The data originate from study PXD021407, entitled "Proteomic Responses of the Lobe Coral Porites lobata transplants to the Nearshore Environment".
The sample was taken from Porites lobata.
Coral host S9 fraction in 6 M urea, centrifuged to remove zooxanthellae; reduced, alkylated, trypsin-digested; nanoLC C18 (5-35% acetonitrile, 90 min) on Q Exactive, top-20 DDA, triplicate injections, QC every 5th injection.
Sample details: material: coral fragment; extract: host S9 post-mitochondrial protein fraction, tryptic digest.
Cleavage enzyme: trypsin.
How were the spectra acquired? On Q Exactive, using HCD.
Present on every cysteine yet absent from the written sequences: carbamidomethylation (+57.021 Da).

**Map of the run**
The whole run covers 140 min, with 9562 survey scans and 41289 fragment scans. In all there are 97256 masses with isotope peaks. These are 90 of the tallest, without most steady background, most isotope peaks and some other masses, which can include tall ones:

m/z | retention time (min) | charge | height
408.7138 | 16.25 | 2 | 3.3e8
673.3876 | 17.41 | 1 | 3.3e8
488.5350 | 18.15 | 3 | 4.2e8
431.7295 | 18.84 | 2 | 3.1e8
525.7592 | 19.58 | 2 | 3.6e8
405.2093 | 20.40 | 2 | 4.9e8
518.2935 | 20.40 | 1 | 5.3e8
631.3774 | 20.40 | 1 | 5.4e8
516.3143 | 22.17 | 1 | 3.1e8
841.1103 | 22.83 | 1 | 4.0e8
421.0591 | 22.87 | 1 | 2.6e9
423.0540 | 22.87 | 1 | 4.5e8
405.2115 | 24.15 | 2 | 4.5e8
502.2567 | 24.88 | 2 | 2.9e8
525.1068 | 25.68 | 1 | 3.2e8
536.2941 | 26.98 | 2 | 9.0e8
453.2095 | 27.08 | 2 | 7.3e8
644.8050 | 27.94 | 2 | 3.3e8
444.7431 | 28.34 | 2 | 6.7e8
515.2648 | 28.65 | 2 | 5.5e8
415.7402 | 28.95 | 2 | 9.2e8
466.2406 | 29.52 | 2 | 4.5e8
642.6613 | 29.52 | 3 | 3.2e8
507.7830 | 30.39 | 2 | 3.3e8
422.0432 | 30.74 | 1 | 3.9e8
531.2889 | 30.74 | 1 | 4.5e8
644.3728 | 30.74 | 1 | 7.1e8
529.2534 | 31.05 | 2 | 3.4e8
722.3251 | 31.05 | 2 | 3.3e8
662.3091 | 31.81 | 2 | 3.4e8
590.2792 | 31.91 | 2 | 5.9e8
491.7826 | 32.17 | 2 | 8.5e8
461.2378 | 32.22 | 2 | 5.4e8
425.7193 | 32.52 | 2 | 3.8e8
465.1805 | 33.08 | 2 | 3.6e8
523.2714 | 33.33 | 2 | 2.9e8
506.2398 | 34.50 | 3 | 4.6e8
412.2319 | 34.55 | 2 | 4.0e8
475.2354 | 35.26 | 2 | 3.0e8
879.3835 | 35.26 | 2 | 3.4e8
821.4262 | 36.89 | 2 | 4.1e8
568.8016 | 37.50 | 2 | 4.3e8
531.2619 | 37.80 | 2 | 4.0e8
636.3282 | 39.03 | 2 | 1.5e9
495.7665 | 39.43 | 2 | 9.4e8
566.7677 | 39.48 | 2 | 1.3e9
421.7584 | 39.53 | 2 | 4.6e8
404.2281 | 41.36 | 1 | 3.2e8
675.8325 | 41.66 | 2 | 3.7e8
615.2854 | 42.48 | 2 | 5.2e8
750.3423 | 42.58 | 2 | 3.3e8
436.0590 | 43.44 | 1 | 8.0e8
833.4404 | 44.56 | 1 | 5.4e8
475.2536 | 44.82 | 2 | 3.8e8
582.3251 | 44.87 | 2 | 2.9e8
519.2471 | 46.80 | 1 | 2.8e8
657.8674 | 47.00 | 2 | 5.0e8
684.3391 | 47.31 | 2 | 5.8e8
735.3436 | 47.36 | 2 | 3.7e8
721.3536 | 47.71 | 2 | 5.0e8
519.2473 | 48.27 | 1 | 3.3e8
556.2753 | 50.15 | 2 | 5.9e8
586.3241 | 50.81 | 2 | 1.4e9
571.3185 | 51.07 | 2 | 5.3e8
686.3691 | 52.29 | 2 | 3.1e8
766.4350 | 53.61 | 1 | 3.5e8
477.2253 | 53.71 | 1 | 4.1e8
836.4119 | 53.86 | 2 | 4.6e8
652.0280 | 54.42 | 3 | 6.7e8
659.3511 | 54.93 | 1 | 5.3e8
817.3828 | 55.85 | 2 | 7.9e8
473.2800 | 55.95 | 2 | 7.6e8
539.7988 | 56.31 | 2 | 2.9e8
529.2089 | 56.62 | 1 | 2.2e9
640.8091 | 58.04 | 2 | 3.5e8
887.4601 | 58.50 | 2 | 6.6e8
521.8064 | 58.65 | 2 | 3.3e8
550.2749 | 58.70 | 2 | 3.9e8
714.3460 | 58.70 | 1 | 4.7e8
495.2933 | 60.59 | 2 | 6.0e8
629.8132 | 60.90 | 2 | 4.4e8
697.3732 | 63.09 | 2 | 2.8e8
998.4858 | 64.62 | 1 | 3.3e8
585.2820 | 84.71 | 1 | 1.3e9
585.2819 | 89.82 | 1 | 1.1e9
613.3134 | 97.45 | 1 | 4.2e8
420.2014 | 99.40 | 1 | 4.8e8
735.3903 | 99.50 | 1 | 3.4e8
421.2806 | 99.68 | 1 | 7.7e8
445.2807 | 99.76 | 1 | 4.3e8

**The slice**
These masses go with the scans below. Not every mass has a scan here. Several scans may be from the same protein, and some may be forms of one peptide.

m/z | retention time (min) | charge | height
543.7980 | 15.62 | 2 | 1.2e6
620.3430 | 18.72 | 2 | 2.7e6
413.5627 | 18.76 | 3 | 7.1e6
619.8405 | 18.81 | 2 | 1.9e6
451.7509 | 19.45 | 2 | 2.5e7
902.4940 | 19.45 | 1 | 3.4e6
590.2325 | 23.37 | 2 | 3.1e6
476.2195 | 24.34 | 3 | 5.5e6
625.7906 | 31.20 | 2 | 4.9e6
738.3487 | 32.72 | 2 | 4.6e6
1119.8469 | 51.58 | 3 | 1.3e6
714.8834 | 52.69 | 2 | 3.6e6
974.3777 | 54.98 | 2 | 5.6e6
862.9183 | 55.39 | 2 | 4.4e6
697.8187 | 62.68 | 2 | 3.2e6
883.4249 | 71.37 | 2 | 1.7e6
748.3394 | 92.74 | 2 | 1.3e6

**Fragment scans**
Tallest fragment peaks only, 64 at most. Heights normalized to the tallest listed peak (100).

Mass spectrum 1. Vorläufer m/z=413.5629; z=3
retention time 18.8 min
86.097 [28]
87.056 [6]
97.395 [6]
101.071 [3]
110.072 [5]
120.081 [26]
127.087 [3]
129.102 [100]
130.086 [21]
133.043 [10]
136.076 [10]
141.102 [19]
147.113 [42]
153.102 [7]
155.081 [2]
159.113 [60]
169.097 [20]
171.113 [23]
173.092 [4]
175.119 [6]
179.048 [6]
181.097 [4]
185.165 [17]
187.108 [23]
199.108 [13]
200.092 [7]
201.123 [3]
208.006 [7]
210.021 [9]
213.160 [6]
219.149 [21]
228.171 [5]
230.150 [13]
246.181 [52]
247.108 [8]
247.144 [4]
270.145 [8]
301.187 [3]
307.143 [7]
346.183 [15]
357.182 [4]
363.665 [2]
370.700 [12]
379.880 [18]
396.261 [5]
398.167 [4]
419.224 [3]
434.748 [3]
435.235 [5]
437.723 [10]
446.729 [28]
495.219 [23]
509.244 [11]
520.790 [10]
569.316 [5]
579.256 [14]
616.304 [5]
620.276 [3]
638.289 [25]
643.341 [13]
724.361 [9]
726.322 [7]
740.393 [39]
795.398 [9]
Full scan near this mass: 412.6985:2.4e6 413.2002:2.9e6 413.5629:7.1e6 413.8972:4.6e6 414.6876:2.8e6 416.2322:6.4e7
Ions assigned:
y(1) +K 147.113
y(2) +V 246.181
y(6) 643.341
y(7) +P 740.393
y(7)++ 370.700
y(8)++ +K 434.748
y(10)++ +AT 520.790
y(11)++ +P 569.316
y(11)+++ 379.880
b(2) +TP 199.108
b(3) +A 270.145
y(1)-H2O 129.102
y(1)-NH3 130.086
y(2)-H2O 228.171
b(2)-H2O 181.097
a(2) 171.113
int. ATK 301.187
int. PGQD 398.167
int. PPGQD 495.219
immonium Q 101.071
Plausible peptides:
#1 TPATKPPGQDVK, almost certain

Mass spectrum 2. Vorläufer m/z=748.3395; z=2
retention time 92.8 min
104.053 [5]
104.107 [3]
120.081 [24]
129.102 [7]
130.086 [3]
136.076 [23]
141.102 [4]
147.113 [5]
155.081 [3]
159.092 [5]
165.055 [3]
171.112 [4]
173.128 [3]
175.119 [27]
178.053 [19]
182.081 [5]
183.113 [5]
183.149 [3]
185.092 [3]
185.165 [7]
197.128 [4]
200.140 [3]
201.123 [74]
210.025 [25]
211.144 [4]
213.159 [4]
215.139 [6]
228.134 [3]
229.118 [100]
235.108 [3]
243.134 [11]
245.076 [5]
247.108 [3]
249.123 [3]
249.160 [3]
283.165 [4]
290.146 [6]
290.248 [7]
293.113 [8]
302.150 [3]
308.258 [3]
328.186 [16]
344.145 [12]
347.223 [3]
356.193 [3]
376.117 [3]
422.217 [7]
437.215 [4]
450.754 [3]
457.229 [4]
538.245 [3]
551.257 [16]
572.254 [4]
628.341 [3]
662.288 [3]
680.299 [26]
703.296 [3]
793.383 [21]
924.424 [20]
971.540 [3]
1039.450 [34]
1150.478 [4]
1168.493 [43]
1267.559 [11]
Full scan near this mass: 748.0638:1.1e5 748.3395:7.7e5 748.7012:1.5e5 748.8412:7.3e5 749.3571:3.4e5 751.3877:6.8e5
Ions assigned:
y(1) +R 175.119
y(2) +D 290.146
y(3) +F 437.215
y(4) +N 551.257
y(5) +E 680.299
y(6) +I 793.383
y(7) +M 924.424
y(8) +D 1039.450
y(9) +E 1168.493
y(10) +V 1267.559
b(2) +DL 229.118
b(3) +V 328.186
b(4) +E 457.229
b(5) +D 572.254
b(6) +M 703.296
y(5)-H2O 662.288
y(9)-H2O 1150.478
a(2) 201.123
int. LV-CO 185.165
int. LV 213.159
int. IE-CO 215.139
int. IE 243.134
int. ED 245.076
int. VED 344.145
int. EDM 376.117
immonium M 104.053
immonium F 120.081
Plausible peptides:
#1 DLVEDMIENFDR, almost certain

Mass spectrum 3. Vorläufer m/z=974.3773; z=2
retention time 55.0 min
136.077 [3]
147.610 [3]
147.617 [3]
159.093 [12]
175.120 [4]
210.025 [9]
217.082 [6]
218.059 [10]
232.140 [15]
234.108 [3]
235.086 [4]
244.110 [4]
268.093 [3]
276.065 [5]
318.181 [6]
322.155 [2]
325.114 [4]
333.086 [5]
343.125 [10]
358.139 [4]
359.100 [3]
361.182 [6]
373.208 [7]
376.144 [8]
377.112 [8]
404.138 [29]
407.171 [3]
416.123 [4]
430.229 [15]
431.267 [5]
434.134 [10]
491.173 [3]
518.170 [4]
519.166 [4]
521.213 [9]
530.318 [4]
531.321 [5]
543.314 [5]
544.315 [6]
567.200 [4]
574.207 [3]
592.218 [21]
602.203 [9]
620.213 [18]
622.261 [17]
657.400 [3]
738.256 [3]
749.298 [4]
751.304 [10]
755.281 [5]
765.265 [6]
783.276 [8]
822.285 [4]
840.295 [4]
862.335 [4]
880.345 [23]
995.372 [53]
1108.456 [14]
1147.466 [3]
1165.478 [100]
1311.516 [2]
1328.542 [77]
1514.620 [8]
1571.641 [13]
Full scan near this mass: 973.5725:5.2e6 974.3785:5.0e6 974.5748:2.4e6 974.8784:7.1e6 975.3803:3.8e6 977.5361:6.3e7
Ions assigned:
y(1) +R 175.120
y(2) +G 232.140
y(3) +E 361.182
y(4) +C 521.213
y(5) +T 622.261
y(6) +E 751.304
y(7) +E 880.345
y(8) +D 995.372
y(9) +I 1108.456
y(10) +G 1165.478
y(11) +Y 1328.542
y(12) +W 1514.620
y(13) +G 1571.641
b(2) +TD 217.082
b(3) +C 377.112
b(4) +G 434.134
b(5) +W 620.213
b(6) +Y 783.276
b(7) +G 840.295
y(7)-H2O 862.335
y(10)-H2O 1147.466
y(11)-NH3 1311.516
y(12)-NH3++ 749.298
b(3)-H2O 359.100
b(4)-H2O 416.123
b(5)-H2O 602.203
b(6)-H2O 765.265
b(7)-H2O 822.285
a(5) 592.218
a(6) 755.281
int. CG 218.059
int. GW 244.110
int. DC 276.065
int. DCG 333.086
int. CGW 404.138
int. GWY 407.171
int. DCGW 519.166
int. CGWY 567.200
immonium Y 136.077
immonium W 159.093
Plausible peptides:
#1 TDCGWYGIDEETCEGR, almost certain

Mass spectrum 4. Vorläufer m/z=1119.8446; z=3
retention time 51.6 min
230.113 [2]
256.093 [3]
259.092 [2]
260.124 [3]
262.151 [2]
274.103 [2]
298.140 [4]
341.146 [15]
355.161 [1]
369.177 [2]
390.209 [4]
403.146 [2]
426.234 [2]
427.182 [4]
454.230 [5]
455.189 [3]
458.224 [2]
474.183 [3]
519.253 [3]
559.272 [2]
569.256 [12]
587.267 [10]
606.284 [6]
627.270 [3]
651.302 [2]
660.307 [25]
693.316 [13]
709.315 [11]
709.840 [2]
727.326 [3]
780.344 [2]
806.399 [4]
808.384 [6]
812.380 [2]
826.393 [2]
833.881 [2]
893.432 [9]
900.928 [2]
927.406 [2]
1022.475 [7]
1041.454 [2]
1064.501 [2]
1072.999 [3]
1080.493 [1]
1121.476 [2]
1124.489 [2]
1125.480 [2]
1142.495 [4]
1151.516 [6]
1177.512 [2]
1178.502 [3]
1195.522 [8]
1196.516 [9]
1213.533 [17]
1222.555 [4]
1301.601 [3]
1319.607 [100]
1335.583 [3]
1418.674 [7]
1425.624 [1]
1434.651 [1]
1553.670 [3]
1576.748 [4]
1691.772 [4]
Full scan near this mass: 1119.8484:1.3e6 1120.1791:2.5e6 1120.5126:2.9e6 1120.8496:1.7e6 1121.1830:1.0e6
Ions assigned:
y(2) +SR 262.151
y(3) +Q 390.209
y(4) +E 519.253
y(5) +S 606.284
y(6) +S 693.316
y(7) +L 806.399
y(8) +S 893.432
y(9) +E 1022.475
y(10) +E 1151.516
y(11) +A 1222.555
y(12) +P 1319.607
y(12)++ 660.307
y(13) +V 1418.674
y(13)++ 709.840
y(15) +GT 1576.748
y(16) +D 1691.772
y(20)++ 1072.999
b(5) 458.224
b(6) +E 587.267
b(8) +PQ 812.380
b(9) +D 927.406
b(10) +N 1041.454
b(11) +T 1142.495
b(12) +A 1213.533
b(14) +PD 1425.624
b(15) +Q 1553.670
y(12)-H2O 1301.601
y(12)-H2O++ 651.302
b(6)-H2O 569.256
b(11)-H2O 1124.489
b(11)-NH3 1125.480
b(12)-H2O 1195.522
b(12)-NH3 1196.516
a(6) 559.272
int. SGE-H2O 256.093
int. EE 259.092
int. SGE 274.103
int. PAE 298.140
int. PQD 341.146
int. EPQ 355.161
int. SGEE 403.146
int. PAEE 427.182
int. PDQI 454.230
int. PQDN 455.189
int. PQDNTA 627.270
Plausible peptides:
#1 IASGEEPQDNTAPDQIDGTVPAEESLSSEQSR, almost certain

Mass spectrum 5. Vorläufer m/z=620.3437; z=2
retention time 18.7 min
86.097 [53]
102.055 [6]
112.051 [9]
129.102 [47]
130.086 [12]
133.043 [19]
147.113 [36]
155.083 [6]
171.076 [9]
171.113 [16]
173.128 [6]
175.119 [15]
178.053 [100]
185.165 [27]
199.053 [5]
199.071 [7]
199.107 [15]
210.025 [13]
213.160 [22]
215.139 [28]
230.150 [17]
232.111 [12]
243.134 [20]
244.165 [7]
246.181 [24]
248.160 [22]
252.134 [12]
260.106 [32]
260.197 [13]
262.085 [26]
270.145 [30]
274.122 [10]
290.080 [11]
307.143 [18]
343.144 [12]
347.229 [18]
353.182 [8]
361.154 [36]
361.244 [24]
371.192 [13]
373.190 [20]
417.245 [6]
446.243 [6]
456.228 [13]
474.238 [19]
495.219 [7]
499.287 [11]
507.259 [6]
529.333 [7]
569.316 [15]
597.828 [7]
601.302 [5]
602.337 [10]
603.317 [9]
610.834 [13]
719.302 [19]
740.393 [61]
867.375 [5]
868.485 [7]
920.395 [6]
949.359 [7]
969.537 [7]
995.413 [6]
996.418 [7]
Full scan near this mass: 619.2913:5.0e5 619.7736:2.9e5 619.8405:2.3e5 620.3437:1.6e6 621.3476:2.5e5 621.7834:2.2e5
Ions assigned:
y(1) +K 147.113
y(2) +V 246.181
y(7) 740.393
y(8) +K 868.485
y(9) +T 969.537
y(11)++ +PA 569.316
b(2) +TP 199.107
b(3) +A 270.145
b(4) +T 371.192
b(5) +K 499.287
y(1)-H2O 129.102
y(1)-NH3 130.086
b(3)-H2O 252.134
b(4)-H2O 353.182
a(2) 171.113
precursor-H2O++ 610.834
int. PPGQD 495.219
Plausible peptides:
#1 TPATKPPGQDVK with an M+1 precursor, almost certain

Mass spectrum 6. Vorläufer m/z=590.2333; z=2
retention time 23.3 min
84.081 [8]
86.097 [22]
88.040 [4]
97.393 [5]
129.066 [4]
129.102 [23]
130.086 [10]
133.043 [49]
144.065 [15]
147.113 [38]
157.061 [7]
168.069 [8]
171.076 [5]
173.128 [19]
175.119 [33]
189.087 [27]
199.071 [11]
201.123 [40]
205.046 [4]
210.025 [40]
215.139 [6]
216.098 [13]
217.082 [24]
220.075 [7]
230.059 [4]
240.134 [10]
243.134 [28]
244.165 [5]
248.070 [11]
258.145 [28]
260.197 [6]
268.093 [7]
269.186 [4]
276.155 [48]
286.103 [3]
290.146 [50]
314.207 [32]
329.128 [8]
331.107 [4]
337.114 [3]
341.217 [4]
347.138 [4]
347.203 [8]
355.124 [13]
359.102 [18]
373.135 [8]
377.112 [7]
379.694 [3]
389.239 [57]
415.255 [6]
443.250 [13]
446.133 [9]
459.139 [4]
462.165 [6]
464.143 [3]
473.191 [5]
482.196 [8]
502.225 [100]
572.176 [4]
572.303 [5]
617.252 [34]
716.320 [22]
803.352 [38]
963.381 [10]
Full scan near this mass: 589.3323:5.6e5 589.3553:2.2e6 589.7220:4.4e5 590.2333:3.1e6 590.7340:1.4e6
Ions assigned:
y(1) +R 175.119
y(2) +D 290.146
y(4) +PD 502.225
y(5) +D 617.252
y(6) +V 716.320
y(7) +S 803.352
y(8) +C 963.381
y(8)++ 482.196
b(2) +DT 217.082
b(3) +C 377.112
b(4) +S 464.143
y(8)-H2O++ 473.191
b(2)-H2O 199.071
b(3)-H2O 359.102
b(4)-H2O 446.133
a(1) 88.040
a(2) 189.087
int. CSV-H2O 329.128
int. CSV 347.138
int. CSVD 462.165
immonium C(cam) 133.043
Plausible peptides:
#1 DTCSVDPDDR, almost certain

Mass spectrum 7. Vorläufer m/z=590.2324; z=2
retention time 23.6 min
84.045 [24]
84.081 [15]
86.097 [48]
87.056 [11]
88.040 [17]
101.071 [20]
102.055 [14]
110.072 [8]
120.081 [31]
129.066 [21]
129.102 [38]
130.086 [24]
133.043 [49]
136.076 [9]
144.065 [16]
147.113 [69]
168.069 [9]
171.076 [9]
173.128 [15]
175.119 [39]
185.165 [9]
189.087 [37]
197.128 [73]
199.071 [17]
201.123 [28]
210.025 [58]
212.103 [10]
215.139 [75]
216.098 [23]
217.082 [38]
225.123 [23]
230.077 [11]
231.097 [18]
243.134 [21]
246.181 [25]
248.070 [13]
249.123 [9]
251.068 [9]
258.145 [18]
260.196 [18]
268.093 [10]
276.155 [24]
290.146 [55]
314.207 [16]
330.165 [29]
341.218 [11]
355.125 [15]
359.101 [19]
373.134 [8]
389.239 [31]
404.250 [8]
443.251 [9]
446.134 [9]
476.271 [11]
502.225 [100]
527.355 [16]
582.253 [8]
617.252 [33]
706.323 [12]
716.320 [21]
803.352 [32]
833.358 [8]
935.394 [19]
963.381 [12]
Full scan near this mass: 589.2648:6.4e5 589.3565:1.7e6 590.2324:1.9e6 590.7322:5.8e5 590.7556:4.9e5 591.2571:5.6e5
The same precursor as scan 6 and at about the same time. Recurring here: scan 6's b(2), y(1), y(2), y(4), y(5), y(6), y(7) and y(8).
Ions assigned:
y(1) +R 175.119
y(2) +D 290.146
y(4) +PD 502.225
y(5) +D 617.252
y(6) +V 716.320
y(7) +S 803.352
y(8) +C 963.381
b(2) +DT 217.082
b(2)-H2O 199.071
b(3)-H2O 359.101
b(4)-H2O 446.134
a(1) 88.040
a(2) 189.087
immonium C(cam) 133.043
Plausible peptides:
#1 DTCSVDPDDR, almost certain

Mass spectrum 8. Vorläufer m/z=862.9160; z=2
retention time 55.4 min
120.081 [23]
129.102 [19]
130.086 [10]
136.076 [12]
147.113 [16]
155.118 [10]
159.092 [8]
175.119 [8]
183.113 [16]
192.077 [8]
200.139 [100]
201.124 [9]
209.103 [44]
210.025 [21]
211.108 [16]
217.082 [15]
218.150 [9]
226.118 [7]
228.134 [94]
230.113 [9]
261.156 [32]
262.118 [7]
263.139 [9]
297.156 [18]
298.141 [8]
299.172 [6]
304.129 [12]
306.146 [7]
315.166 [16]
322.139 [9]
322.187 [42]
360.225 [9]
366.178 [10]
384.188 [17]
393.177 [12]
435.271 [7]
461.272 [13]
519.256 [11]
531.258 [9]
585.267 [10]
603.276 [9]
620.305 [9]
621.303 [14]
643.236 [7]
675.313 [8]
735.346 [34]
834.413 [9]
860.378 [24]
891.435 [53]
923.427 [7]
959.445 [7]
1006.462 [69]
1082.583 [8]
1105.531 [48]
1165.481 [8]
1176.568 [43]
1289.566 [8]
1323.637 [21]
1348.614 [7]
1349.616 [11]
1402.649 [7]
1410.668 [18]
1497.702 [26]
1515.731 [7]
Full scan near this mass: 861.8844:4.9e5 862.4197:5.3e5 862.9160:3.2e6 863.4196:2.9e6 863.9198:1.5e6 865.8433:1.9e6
Ions assigned:
y(1) +K 147.113
y(2) +N 261.156
y(3) +V 360.225
y(4) +T 461.272
y(5) +C 621.303
y(6) +N 735.346
y(9) +DGV 1006.462
y(10) +V 1105.531
y(11) +A 1176.568
y(12) +F 1323.637
y(13) +S 1410.668
y(14) +S 1497.702
b(2) +NL 228.134
b(3) +S 315.166
b(6) +SFA 620.305
y(1)-H2O 129.102
y(1)-NH3 130.086
b(2)-NH3 211.108
b(3)-H2O 297.156
b(3)-NH3 298.141
b(4)-H2O 384.188
b(5)-H2O 531.258
b(6)-NH3 603.276
a(2) 200.139
int. LS-H2O 183.113
int. LS 201.124
int. SSF-H2O 304.129
int. SFA 306.146
int. SSF 322.139
int. SSFA 393.177
immonium F 120.081
Plausible peptides:
#1 NLSSFAVDGVNCTVNK, almost certain

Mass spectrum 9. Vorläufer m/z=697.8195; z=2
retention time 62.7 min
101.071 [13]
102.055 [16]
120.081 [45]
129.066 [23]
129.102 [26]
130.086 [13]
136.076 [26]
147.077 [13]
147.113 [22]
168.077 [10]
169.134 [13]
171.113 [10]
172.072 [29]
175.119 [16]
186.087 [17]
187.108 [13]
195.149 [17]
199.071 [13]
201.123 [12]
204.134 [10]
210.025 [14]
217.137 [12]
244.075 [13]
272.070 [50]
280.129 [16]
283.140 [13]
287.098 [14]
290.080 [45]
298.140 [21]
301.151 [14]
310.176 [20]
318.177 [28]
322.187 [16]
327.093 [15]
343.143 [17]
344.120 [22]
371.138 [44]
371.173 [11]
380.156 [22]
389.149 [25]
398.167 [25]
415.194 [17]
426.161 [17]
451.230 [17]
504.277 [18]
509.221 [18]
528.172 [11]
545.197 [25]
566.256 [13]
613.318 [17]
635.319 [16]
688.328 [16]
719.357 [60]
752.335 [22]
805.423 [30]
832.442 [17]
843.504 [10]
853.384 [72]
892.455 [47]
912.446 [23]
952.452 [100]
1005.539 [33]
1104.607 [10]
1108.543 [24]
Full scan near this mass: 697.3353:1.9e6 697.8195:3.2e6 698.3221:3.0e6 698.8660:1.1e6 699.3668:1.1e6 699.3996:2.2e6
Ions assigned:
y(1) +R 175.119
y(2) +F 322.187
y(3) +E 451.230
y(4) +D 566.256
y(5) +W 752.335
y(6) +T 853.384
y(7) +V 952.452
y(9) +GV 1108.543
b(2) +NG 172.072
b(3) +D 287.098
b(4) +G 344.120
b(4)-NH3 327.093
b(5)-NH3 426.161
immonium E 102.055
immonium F 120.081
Plausible peptides:
#1 NGDGVVTWDEFR, almost certain
Probable co-eluting peptide: ECVLSGLMSVNGK, 2+, precursor 697.35. Ions: y(1) 147.113, y(2) 204.134, b(2) 290.080, y(3) 318.177, b(3) 389.149, y(5) 504.277, y(6) 635.319, y(8) 805.423, y(9) 892.455, y(10) 1005.539, y(11) 1104.607

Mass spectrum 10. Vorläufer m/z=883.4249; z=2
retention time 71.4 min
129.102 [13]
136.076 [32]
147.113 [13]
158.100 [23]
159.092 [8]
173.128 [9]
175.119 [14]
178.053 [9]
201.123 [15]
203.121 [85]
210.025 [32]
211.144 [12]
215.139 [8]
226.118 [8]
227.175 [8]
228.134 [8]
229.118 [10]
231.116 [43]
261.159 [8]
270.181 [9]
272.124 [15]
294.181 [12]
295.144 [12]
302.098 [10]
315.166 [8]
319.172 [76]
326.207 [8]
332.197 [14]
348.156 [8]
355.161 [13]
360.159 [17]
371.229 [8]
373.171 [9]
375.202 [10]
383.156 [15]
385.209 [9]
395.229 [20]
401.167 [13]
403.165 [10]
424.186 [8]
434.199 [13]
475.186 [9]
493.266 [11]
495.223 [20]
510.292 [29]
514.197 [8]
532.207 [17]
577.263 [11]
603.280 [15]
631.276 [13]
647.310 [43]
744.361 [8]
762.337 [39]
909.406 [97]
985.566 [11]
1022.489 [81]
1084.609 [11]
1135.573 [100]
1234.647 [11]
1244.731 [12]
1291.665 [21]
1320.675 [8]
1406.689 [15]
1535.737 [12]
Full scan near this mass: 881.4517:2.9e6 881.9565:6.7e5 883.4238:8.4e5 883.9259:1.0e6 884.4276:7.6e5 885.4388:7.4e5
Ions assigned:
y(1) +R 175.119
y(3) +GS 319.172
y(4) +D 434.199
y(6) +NV 647.310
y(7) +D 762.337
y(8) +F 909.406
y(9) +L 1022.489
y(10) +L 1135.573
y(11) +V 1234.647
y(12) +G 1291.665
y(13) +D 1406.689
y(14) +E 1535.737
b(2) +MV 231.116
b(3) +E 360.159
b(4) +D 475.186
b(5) +G 532.207
b(6) +V 631.276
b(7) +L 744.361
b(5)-H2O 514.197
a(2) 203.121
a(6) 603.280
int. VE-CO 201.123
int. LL 227.175
int. VE 229.118
int. LF 261.159
int. GVL 270.181
int. DGV 272.124
int. EDG 302.098
int. DGVL 385.209
int. VEDG 401.167
Plausible peptides:
#1 MVEDGVLLFDNVDGSR, almost certain

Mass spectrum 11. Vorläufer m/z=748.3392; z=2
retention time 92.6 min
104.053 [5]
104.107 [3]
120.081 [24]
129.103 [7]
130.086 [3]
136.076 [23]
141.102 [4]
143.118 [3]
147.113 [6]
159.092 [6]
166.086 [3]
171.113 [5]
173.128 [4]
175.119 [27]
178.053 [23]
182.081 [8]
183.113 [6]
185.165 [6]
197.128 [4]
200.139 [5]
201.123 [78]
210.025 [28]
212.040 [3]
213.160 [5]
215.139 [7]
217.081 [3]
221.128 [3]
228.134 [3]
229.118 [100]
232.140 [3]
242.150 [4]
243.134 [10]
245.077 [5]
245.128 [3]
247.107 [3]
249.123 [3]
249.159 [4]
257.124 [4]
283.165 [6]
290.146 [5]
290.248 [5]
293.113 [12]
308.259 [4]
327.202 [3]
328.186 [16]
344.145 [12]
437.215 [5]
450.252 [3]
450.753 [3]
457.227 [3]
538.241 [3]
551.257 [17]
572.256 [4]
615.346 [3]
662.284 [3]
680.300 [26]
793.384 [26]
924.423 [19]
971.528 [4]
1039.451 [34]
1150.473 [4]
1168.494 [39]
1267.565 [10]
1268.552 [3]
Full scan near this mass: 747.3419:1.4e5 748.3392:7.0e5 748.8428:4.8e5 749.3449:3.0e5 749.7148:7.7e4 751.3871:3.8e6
Same precursor as scan 2 and at about the same time. Recurring here: that scan's y(3), y(4), y(5), y(6), y(7), y(8), y(9) and y(10).
Ions assigned:
y(1) +R 175.119
y(2) +D 290.146
y(3) +F 437.215
y(4) +N 551.257
y(5) +E 680.300
y(6) +I 793.384
y(7) +M 924.423
y(8) +D 1039.451
y(9) +E 1168.494
y(10) +V 1267.565
b(2) +DL 229.118
b(3) +V 328.186
b(4) +E 457.227
b(5) +D 572.256
y(5)-H2O 662.284
y(9)-H2O 1150.473
a(2) 201.123
int. LV-CO 185.165
int. LV 213.160
int. IE-CO 215.139
int. ED-CO 217.081
int. IE 243.134
int. ED 245.077
int. VED 344.145
immonium M 104.053
immonium F 120.081
Plausible peptides:
#1 DLVEDMIENFDR, almost certain

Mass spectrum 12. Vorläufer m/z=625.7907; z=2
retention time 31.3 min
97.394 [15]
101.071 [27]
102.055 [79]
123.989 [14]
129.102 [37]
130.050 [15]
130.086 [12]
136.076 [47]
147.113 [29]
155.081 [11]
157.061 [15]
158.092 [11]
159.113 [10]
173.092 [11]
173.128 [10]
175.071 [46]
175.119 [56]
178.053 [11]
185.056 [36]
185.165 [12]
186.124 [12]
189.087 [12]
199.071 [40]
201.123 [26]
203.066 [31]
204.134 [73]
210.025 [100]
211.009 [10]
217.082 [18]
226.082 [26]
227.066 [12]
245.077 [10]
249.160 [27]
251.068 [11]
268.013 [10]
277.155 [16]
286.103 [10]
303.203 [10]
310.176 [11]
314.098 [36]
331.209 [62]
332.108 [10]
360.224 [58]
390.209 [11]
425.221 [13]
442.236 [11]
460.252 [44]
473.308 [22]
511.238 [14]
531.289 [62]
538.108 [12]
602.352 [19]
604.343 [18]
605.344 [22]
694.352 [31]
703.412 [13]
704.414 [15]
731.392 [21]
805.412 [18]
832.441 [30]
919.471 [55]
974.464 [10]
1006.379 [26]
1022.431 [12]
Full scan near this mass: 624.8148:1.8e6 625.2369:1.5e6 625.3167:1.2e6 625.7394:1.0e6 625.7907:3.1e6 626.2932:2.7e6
Ions assigned:
y(1) +K 147.113
y(2) +G 204.134
y(3) +V 303.203
y(4) +G 360.224
y(5) +I 473.308
y(6) +E 602.352
y(7) +E 731.392
y(8) +T 832.441
y(9) +S 919.471
b(2) +DS 203.066
b(3) +E 332.108
y(1)-H2O 129.102
y(1)-NH3 130.086
y(2)-H2O 186.124
b(2)-H2O 185.056
b(3)-H2O 314.098
a(2) 175.071
immonium E 102.055
Plausible peptides:
#1 DSESTEEIGVGK, almost certain

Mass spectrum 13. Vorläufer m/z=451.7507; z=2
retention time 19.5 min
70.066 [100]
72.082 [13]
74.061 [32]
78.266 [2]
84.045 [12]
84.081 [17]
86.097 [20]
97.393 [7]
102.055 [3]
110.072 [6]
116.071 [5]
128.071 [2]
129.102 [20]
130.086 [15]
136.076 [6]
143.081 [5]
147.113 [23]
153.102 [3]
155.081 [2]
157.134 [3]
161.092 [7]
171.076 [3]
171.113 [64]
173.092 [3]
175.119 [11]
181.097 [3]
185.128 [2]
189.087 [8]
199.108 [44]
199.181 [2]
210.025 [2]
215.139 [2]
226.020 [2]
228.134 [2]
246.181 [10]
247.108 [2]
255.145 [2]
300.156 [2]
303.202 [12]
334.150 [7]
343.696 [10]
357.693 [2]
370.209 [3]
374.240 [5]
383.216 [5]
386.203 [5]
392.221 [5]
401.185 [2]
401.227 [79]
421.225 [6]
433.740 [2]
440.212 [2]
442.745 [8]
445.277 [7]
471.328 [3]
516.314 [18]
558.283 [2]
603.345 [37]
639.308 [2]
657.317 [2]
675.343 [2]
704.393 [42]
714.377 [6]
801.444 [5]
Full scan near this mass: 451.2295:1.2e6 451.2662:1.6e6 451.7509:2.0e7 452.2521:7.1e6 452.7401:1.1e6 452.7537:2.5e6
Ions assigned:
y(1) +K 147.113
y(2) +V 246.181
y(3) +G 303.202
y(4) +A 374.240
y(5) +A 445.277
y(6) +A 516.314
y(7) +S 603.345
y(8) +T 704.393
y(9) +P 801.444
y(9)++ 401.227
b(2) +TP 199.108
b(3) +T 300.156
b(8) 657.317
y(1)-H2O 129.102
y(1)-NH3 130.086
y(8)-H2O++ 343.696
y(9)-H2O++ 392.221
b(2)-H2O 181.097
b(5)-H2O 440.212
b(8)-H2O 639.308
a(1) 74.061
a(2) 171.113
precursor-H2O++ 442.745
int. AA 143.081
int. TS-CO 161.092
int. TS-H2O 171.076
int. TS 189.087
int. AGV 228.134
immonium P 70.066
immonium V 72.082
immonium K-NH3 84.081
Plausible peptides:
#1 TPTSAAAGVK, almost certain

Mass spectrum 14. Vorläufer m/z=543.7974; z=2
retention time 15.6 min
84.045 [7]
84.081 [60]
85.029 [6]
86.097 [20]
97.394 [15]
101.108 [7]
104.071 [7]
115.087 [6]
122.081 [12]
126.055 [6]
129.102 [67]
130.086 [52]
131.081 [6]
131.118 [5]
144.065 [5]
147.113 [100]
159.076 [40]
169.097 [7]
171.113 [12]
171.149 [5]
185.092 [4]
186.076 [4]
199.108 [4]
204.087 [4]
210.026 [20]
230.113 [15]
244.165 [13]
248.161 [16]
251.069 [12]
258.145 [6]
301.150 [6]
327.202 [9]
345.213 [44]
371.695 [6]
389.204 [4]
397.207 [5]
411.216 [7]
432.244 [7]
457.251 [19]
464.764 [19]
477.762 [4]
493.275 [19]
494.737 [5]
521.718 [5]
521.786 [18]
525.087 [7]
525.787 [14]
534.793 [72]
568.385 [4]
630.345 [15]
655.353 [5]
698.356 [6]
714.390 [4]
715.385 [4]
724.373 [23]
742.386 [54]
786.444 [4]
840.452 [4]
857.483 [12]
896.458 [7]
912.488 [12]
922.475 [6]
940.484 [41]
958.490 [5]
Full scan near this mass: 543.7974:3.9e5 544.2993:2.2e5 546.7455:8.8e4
Ions assigned:
y(1) +K 147.113
y(2) +T 248.161
y(3) +P 345.213
y(4) +S 432.244
y(6) +PT 630.345
y(7) +R 786.444
y(8) +A 857.483
y(9)++ +A 464.764
y(10)++ +G 493.275
b(2) +TG 159.076
b(3) +A 230.113
b(4) +A 301.150
b(5) +R 457.251
b(7) +PT 655.353
b(8) +S 742.386
b(8)++ 371.695
b(10) +PT 940.484
y(1)-H2O 129.102
y(1)-NH3 130.086
y(3)-H2O 327.202
y(5)-H2O++ 258.145
y(8)-NH3 840.452
b(8)-H2O 724.373
b(9)-H2O++ 411.216
b(10)-H2O 922.475
a(2) 131.081
a(8) 714.390
a(10) 912.488
precursor-H2O++ 534.793
int. PT-CO 171.113
int. SP 185.092
int. PT 199.108
immonium K-NH3 84.081
immonium K 101.108
Plausible peptides:
#1 TGAARPTSPTK, almost certain

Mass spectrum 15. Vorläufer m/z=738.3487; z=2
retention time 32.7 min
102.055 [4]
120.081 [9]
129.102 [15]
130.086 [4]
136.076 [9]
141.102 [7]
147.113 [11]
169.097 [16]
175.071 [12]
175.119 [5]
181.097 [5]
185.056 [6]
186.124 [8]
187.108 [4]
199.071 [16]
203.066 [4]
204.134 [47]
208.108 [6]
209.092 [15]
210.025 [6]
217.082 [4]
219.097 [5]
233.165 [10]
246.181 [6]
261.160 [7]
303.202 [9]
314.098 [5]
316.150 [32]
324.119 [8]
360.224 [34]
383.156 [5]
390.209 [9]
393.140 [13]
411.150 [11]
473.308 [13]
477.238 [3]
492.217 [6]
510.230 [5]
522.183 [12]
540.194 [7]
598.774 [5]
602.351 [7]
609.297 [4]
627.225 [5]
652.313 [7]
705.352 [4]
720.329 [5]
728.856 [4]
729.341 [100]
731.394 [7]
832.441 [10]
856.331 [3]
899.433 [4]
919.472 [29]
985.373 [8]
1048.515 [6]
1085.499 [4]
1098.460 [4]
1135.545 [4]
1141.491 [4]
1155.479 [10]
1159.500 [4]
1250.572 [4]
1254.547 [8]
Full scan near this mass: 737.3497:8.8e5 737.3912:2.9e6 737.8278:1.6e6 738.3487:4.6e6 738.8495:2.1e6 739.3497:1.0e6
Compared with scan 12, the neutral mass is about 225.12 Da heavier. The peaks in common include that scan's y(2), y(3), y(4), y(5), y(6), y(7), y(8) and y(9).
Ions assigned:
y(1) +K 147.113
y(2) +G 204.134
y(3) +V 303.202
y(4) +G 360.224
y(5) +I 473.308
y(6) +E 602.351
y(7) +E 731.394
y(8) +T 832.441
y(9) +S 919.472
y(10) +E 1048.515
y(11) +S 1135.545
y(12) +D 1250.572
y(1)-H2O 129.102
y(1)-NH3 130.086
y(2)-H2O 186.124
y(2)-NH3 187.108
b(2)-H2O 208.108
b(2)-NH3 209.092
b(3)-NH3 324.119
b(4)-NH3 411.150
b(5)-NH3 540.194
b(6)-NH3 627.225
b(8)-H2O 856.331
b(9)-H2O 985.373
b(10)-H2O 1098.460
b(11)-H2O 1155.479
b(12)-H2O 1254.547
precursor-H2O++ 729.341
int. DS-CO 175.071
int. DS-H2O 185.056
int. SE-H2O 199.071
int. DS 203.066
int. SE 217.082
immonium E 102.055
Plausible peptides:
#1 QPDSESTEEIGVGK, almost certain

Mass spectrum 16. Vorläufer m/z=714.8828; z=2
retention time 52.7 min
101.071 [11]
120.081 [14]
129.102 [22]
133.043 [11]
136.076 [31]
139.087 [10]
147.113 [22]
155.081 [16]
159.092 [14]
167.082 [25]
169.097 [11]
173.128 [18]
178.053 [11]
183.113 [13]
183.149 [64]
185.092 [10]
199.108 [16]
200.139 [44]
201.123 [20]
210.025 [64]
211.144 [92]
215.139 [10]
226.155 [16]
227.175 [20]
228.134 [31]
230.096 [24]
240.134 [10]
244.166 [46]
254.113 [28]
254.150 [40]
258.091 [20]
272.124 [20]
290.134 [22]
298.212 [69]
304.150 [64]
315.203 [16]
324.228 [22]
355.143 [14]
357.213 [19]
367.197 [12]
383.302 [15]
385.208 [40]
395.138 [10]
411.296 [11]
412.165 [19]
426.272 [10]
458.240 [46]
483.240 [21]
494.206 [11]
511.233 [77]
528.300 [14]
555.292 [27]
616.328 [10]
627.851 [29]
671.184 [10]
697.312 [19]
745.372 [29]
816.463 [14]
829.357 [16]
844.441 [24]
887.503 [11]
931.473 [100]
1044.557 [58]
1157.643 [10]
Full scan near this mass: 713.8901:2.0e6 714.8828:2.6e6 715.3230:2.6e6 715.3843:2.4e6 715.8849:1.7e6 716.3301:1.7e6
Ions assigned:
y(1) +K 147.113
y(2) +P 244.166
y(3) +A 315.203
y(6) +ETA 616.328
y(7) +E 745.372
y(8) +V 844.441
y(9) +S 931.473
y(10) +I 1044.557
y(11) +L 1157.643
y(12)++ +P 627.851
b(3) +SSP 272.124
b(4) +L 385.208
y(1)-H2O 129.102
y(2)-H2O 226.155
b(3)-H2O 254.113
b(4)-H2O 367.197
a(4) 357.213
int. AAP 240.134
int. PLI 324.228
Plausible peptides:
#1 SSPLISVEETAAPK, almost certain

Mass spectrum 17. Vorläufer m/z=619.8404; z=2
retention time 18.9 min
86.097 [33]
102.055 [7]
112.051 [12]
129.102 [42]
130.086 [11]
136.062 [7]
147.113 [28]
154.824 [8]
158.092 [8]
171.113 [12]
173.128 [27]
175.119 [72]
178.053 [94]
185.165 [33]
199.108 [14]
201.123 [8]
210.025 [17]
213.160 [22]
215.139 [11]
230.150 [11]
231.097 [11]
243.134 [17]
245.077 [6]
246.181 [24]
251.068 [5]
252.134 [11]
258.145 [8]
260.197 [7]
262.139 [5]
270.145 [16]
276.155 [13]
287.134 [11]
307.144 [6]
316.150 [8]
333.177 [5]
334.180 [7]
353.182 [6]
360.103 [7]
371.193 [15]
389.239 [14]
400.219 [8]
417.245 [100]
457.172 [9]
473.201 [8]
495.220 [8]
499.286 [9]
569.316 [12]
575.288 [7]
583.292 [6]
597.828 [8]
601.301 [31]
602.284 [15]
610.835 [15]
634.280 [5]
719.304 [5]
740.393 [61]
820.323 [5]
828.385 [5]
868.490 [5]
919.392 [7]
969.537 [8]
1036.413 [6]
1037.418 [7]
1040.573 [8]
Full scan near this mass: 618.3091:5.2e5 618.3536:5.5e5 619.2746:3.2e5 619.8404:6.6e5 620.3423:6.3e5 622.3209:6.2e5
Same neutral mass as scan 1, in a different charge state and at about the same time. Recurring here: scan 1's b(2), b(3), y(1), y(2), y(7) and y(11)++.
Ions assigned:
y(1) +K 147.113
y(2) +V 246.181
y(7) 740.393
y(8) +K 868.490
y(9) +T 969.537
y(10) +A 1040.573
y(11)++ +P 569.316
b(2) +TP 199.108
b(3) +A 270.145
b(4) +T 371.193
b(5) +K 499.286
y(1)-H2O 129.102
y(1)-NH3 130.086
b(3)-H2O 252.134
b(4)-H2O 353.182
a(2) 171.113
precursor-H2O++ 610.835
int. PPGQD 495.220
Plausible peptides:
#1 TPATKPPGQDVK, almost certain

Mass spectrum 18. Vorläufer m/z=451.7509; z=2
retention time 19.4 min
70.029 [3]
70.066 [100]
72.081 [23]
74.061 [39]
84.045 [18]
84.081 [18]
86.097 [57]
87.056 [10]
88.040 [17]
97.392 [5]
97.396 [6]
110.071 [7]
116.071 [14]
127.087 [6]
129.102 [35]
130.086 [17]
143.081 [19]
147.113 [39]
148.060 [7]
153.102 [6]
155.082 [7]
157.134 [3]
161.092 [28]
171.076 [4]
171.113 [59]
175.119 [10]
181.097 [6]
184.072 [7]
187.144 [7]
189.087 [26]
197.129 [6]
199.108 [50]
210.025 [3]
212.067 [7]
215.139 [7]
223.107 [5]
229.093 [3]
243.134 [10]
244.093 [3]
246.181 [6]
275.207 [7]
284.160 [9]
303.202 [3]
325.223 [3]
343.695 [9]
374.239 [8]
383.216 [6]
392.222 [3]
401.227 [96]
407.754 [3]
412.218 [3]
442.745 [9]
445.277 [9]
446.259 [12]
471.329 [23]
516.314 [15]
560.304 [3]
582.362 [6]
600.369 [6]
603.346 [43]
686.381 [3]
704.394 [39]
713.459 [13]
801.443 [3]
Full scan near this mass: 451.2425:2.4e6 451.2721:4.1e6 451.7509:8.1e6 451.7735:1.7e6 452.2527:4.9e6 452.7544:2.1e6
Same precursor as scan 13 and at about the same time. The peaks in common include that scan's y(3), y(4), y(5), y(6), y(7), y(8), y(9) and y(9)++.
Ions assigned:
y(1) +K 147.113
y(2) +V 246.181
y(3) +G 303.202
y(4) +A 374.239
y(5) +A 445.277
y(6) +A 516.314
y(7) +S 603.346
y(8) +T 704.394
y(9) +P 801.443
y(9)++ 401.227
b(2) +TP 199.108
y(1)-H2O 129.102
y(1)-NH3 130.086
y(8)-H2O 686.381
y(8)-H2O++ 343.695
y(9)-H2O++ 392.222
b(2)-H2O 181.097
a(1) 74.061
a(2) 171.113
precursor-H2O++ 442.745
int. AA 143.081
int. TS-CO 161.092
int. TS-H2O 171.076
int. TS 189.087
immonium P 70.066
immonium V 72.081
immonium K-NH3 84.081
Plausible peptides:
#1 TPTSAAAGVK, almost certain

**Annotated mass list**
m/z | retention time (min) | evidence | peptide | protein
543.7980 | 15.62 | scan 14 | TGAARPTSPTK | Uncharacterized protein (A0ABN8N208)
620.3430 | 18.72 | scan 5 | TPATKPPGQDVK with an M+1 precursor | Uncharacterized protein (A0ABN8N208)
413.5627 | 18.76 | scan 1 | TPATKPPGQDVK | Uncharacterized protein (A0ABN8N208)
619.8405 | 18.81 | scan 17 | TPATKPPGQDVK | Uncharacterized protein (A0ABN8N208)
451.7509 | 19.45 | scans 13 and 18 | TPTSAAAGVK | Uncharacterized protein (A0ABN8N208)
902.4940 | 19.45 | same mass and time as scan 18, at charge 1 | TPTSAAAGVK | Uncharacterized protein (A0ABN8N208)
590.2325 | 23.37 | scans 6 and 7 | DTCSVDPDDR | P-type domain-containing protein (A0ABN8P0D7)
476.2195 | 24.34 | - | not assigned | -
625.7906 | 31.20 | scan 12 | DSESTEEIGVGK | Uncharacterized protein (A0ABN8N208)
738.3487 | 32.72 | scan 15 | QPDSESTEEIGVGK | Uncharacterized protein (A0ABN8N208)
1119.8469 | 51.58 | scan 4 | IASGEEPQDNTAPDQIDGTVPAEESLSSEQSR | Uncharacterized protein (A0ABN8N208)
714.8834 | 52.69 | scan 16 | SSPLISVEETAAPK | Uncharacterized protein (A0ABN8N208)
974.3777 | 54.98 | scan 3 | TDCGWYGIDEETCEGR | P-type domain-containing protein (A0ABN8P0D7)
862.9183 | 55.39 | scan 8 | NLSSFAVDGVNCTVNK | Uncharacterized protein (A0ABN8PX13)
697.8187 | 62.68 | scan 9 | NGDGVVTWDEFR | EF-hand domain-containing protein (A0ABN8NHN0)
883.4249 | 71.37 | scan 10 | MVEDGVLLFDNVDGSR | EF-hand domain-containing protein (A0ABN8NHN0)
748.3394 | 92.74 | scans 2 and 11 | DLVEDMIENFDR | EF-hand domain-containing protein (A0ABN8NHN0)

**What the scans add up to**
- Scans 1, 4, 5, 12, 13, 14, 15, 16, 17 and 18: 7 peptides of Uncharacterized protein (PLOB_00048143, A0ABN8N208). These scans cover residues 552-565, 572-603, 728-741, 950-960, 1008-1017 and 1069-1080 of its 1159 residues.
- Scans 2, 9, 10 and 11: 3 peptides of EF-hand domain-containing protein (PLOB_00016615, A0ABN8NHN0). These scans cover residues 75-90, 141-152 and 217-228 of its 342 residues.
- Scans 3, 6 and 7: 2 peptides of P-type domain-containing protein (PLOB_00033148, A0ABN8P0D7). These scans cover residues 1-26 of its 147 residues.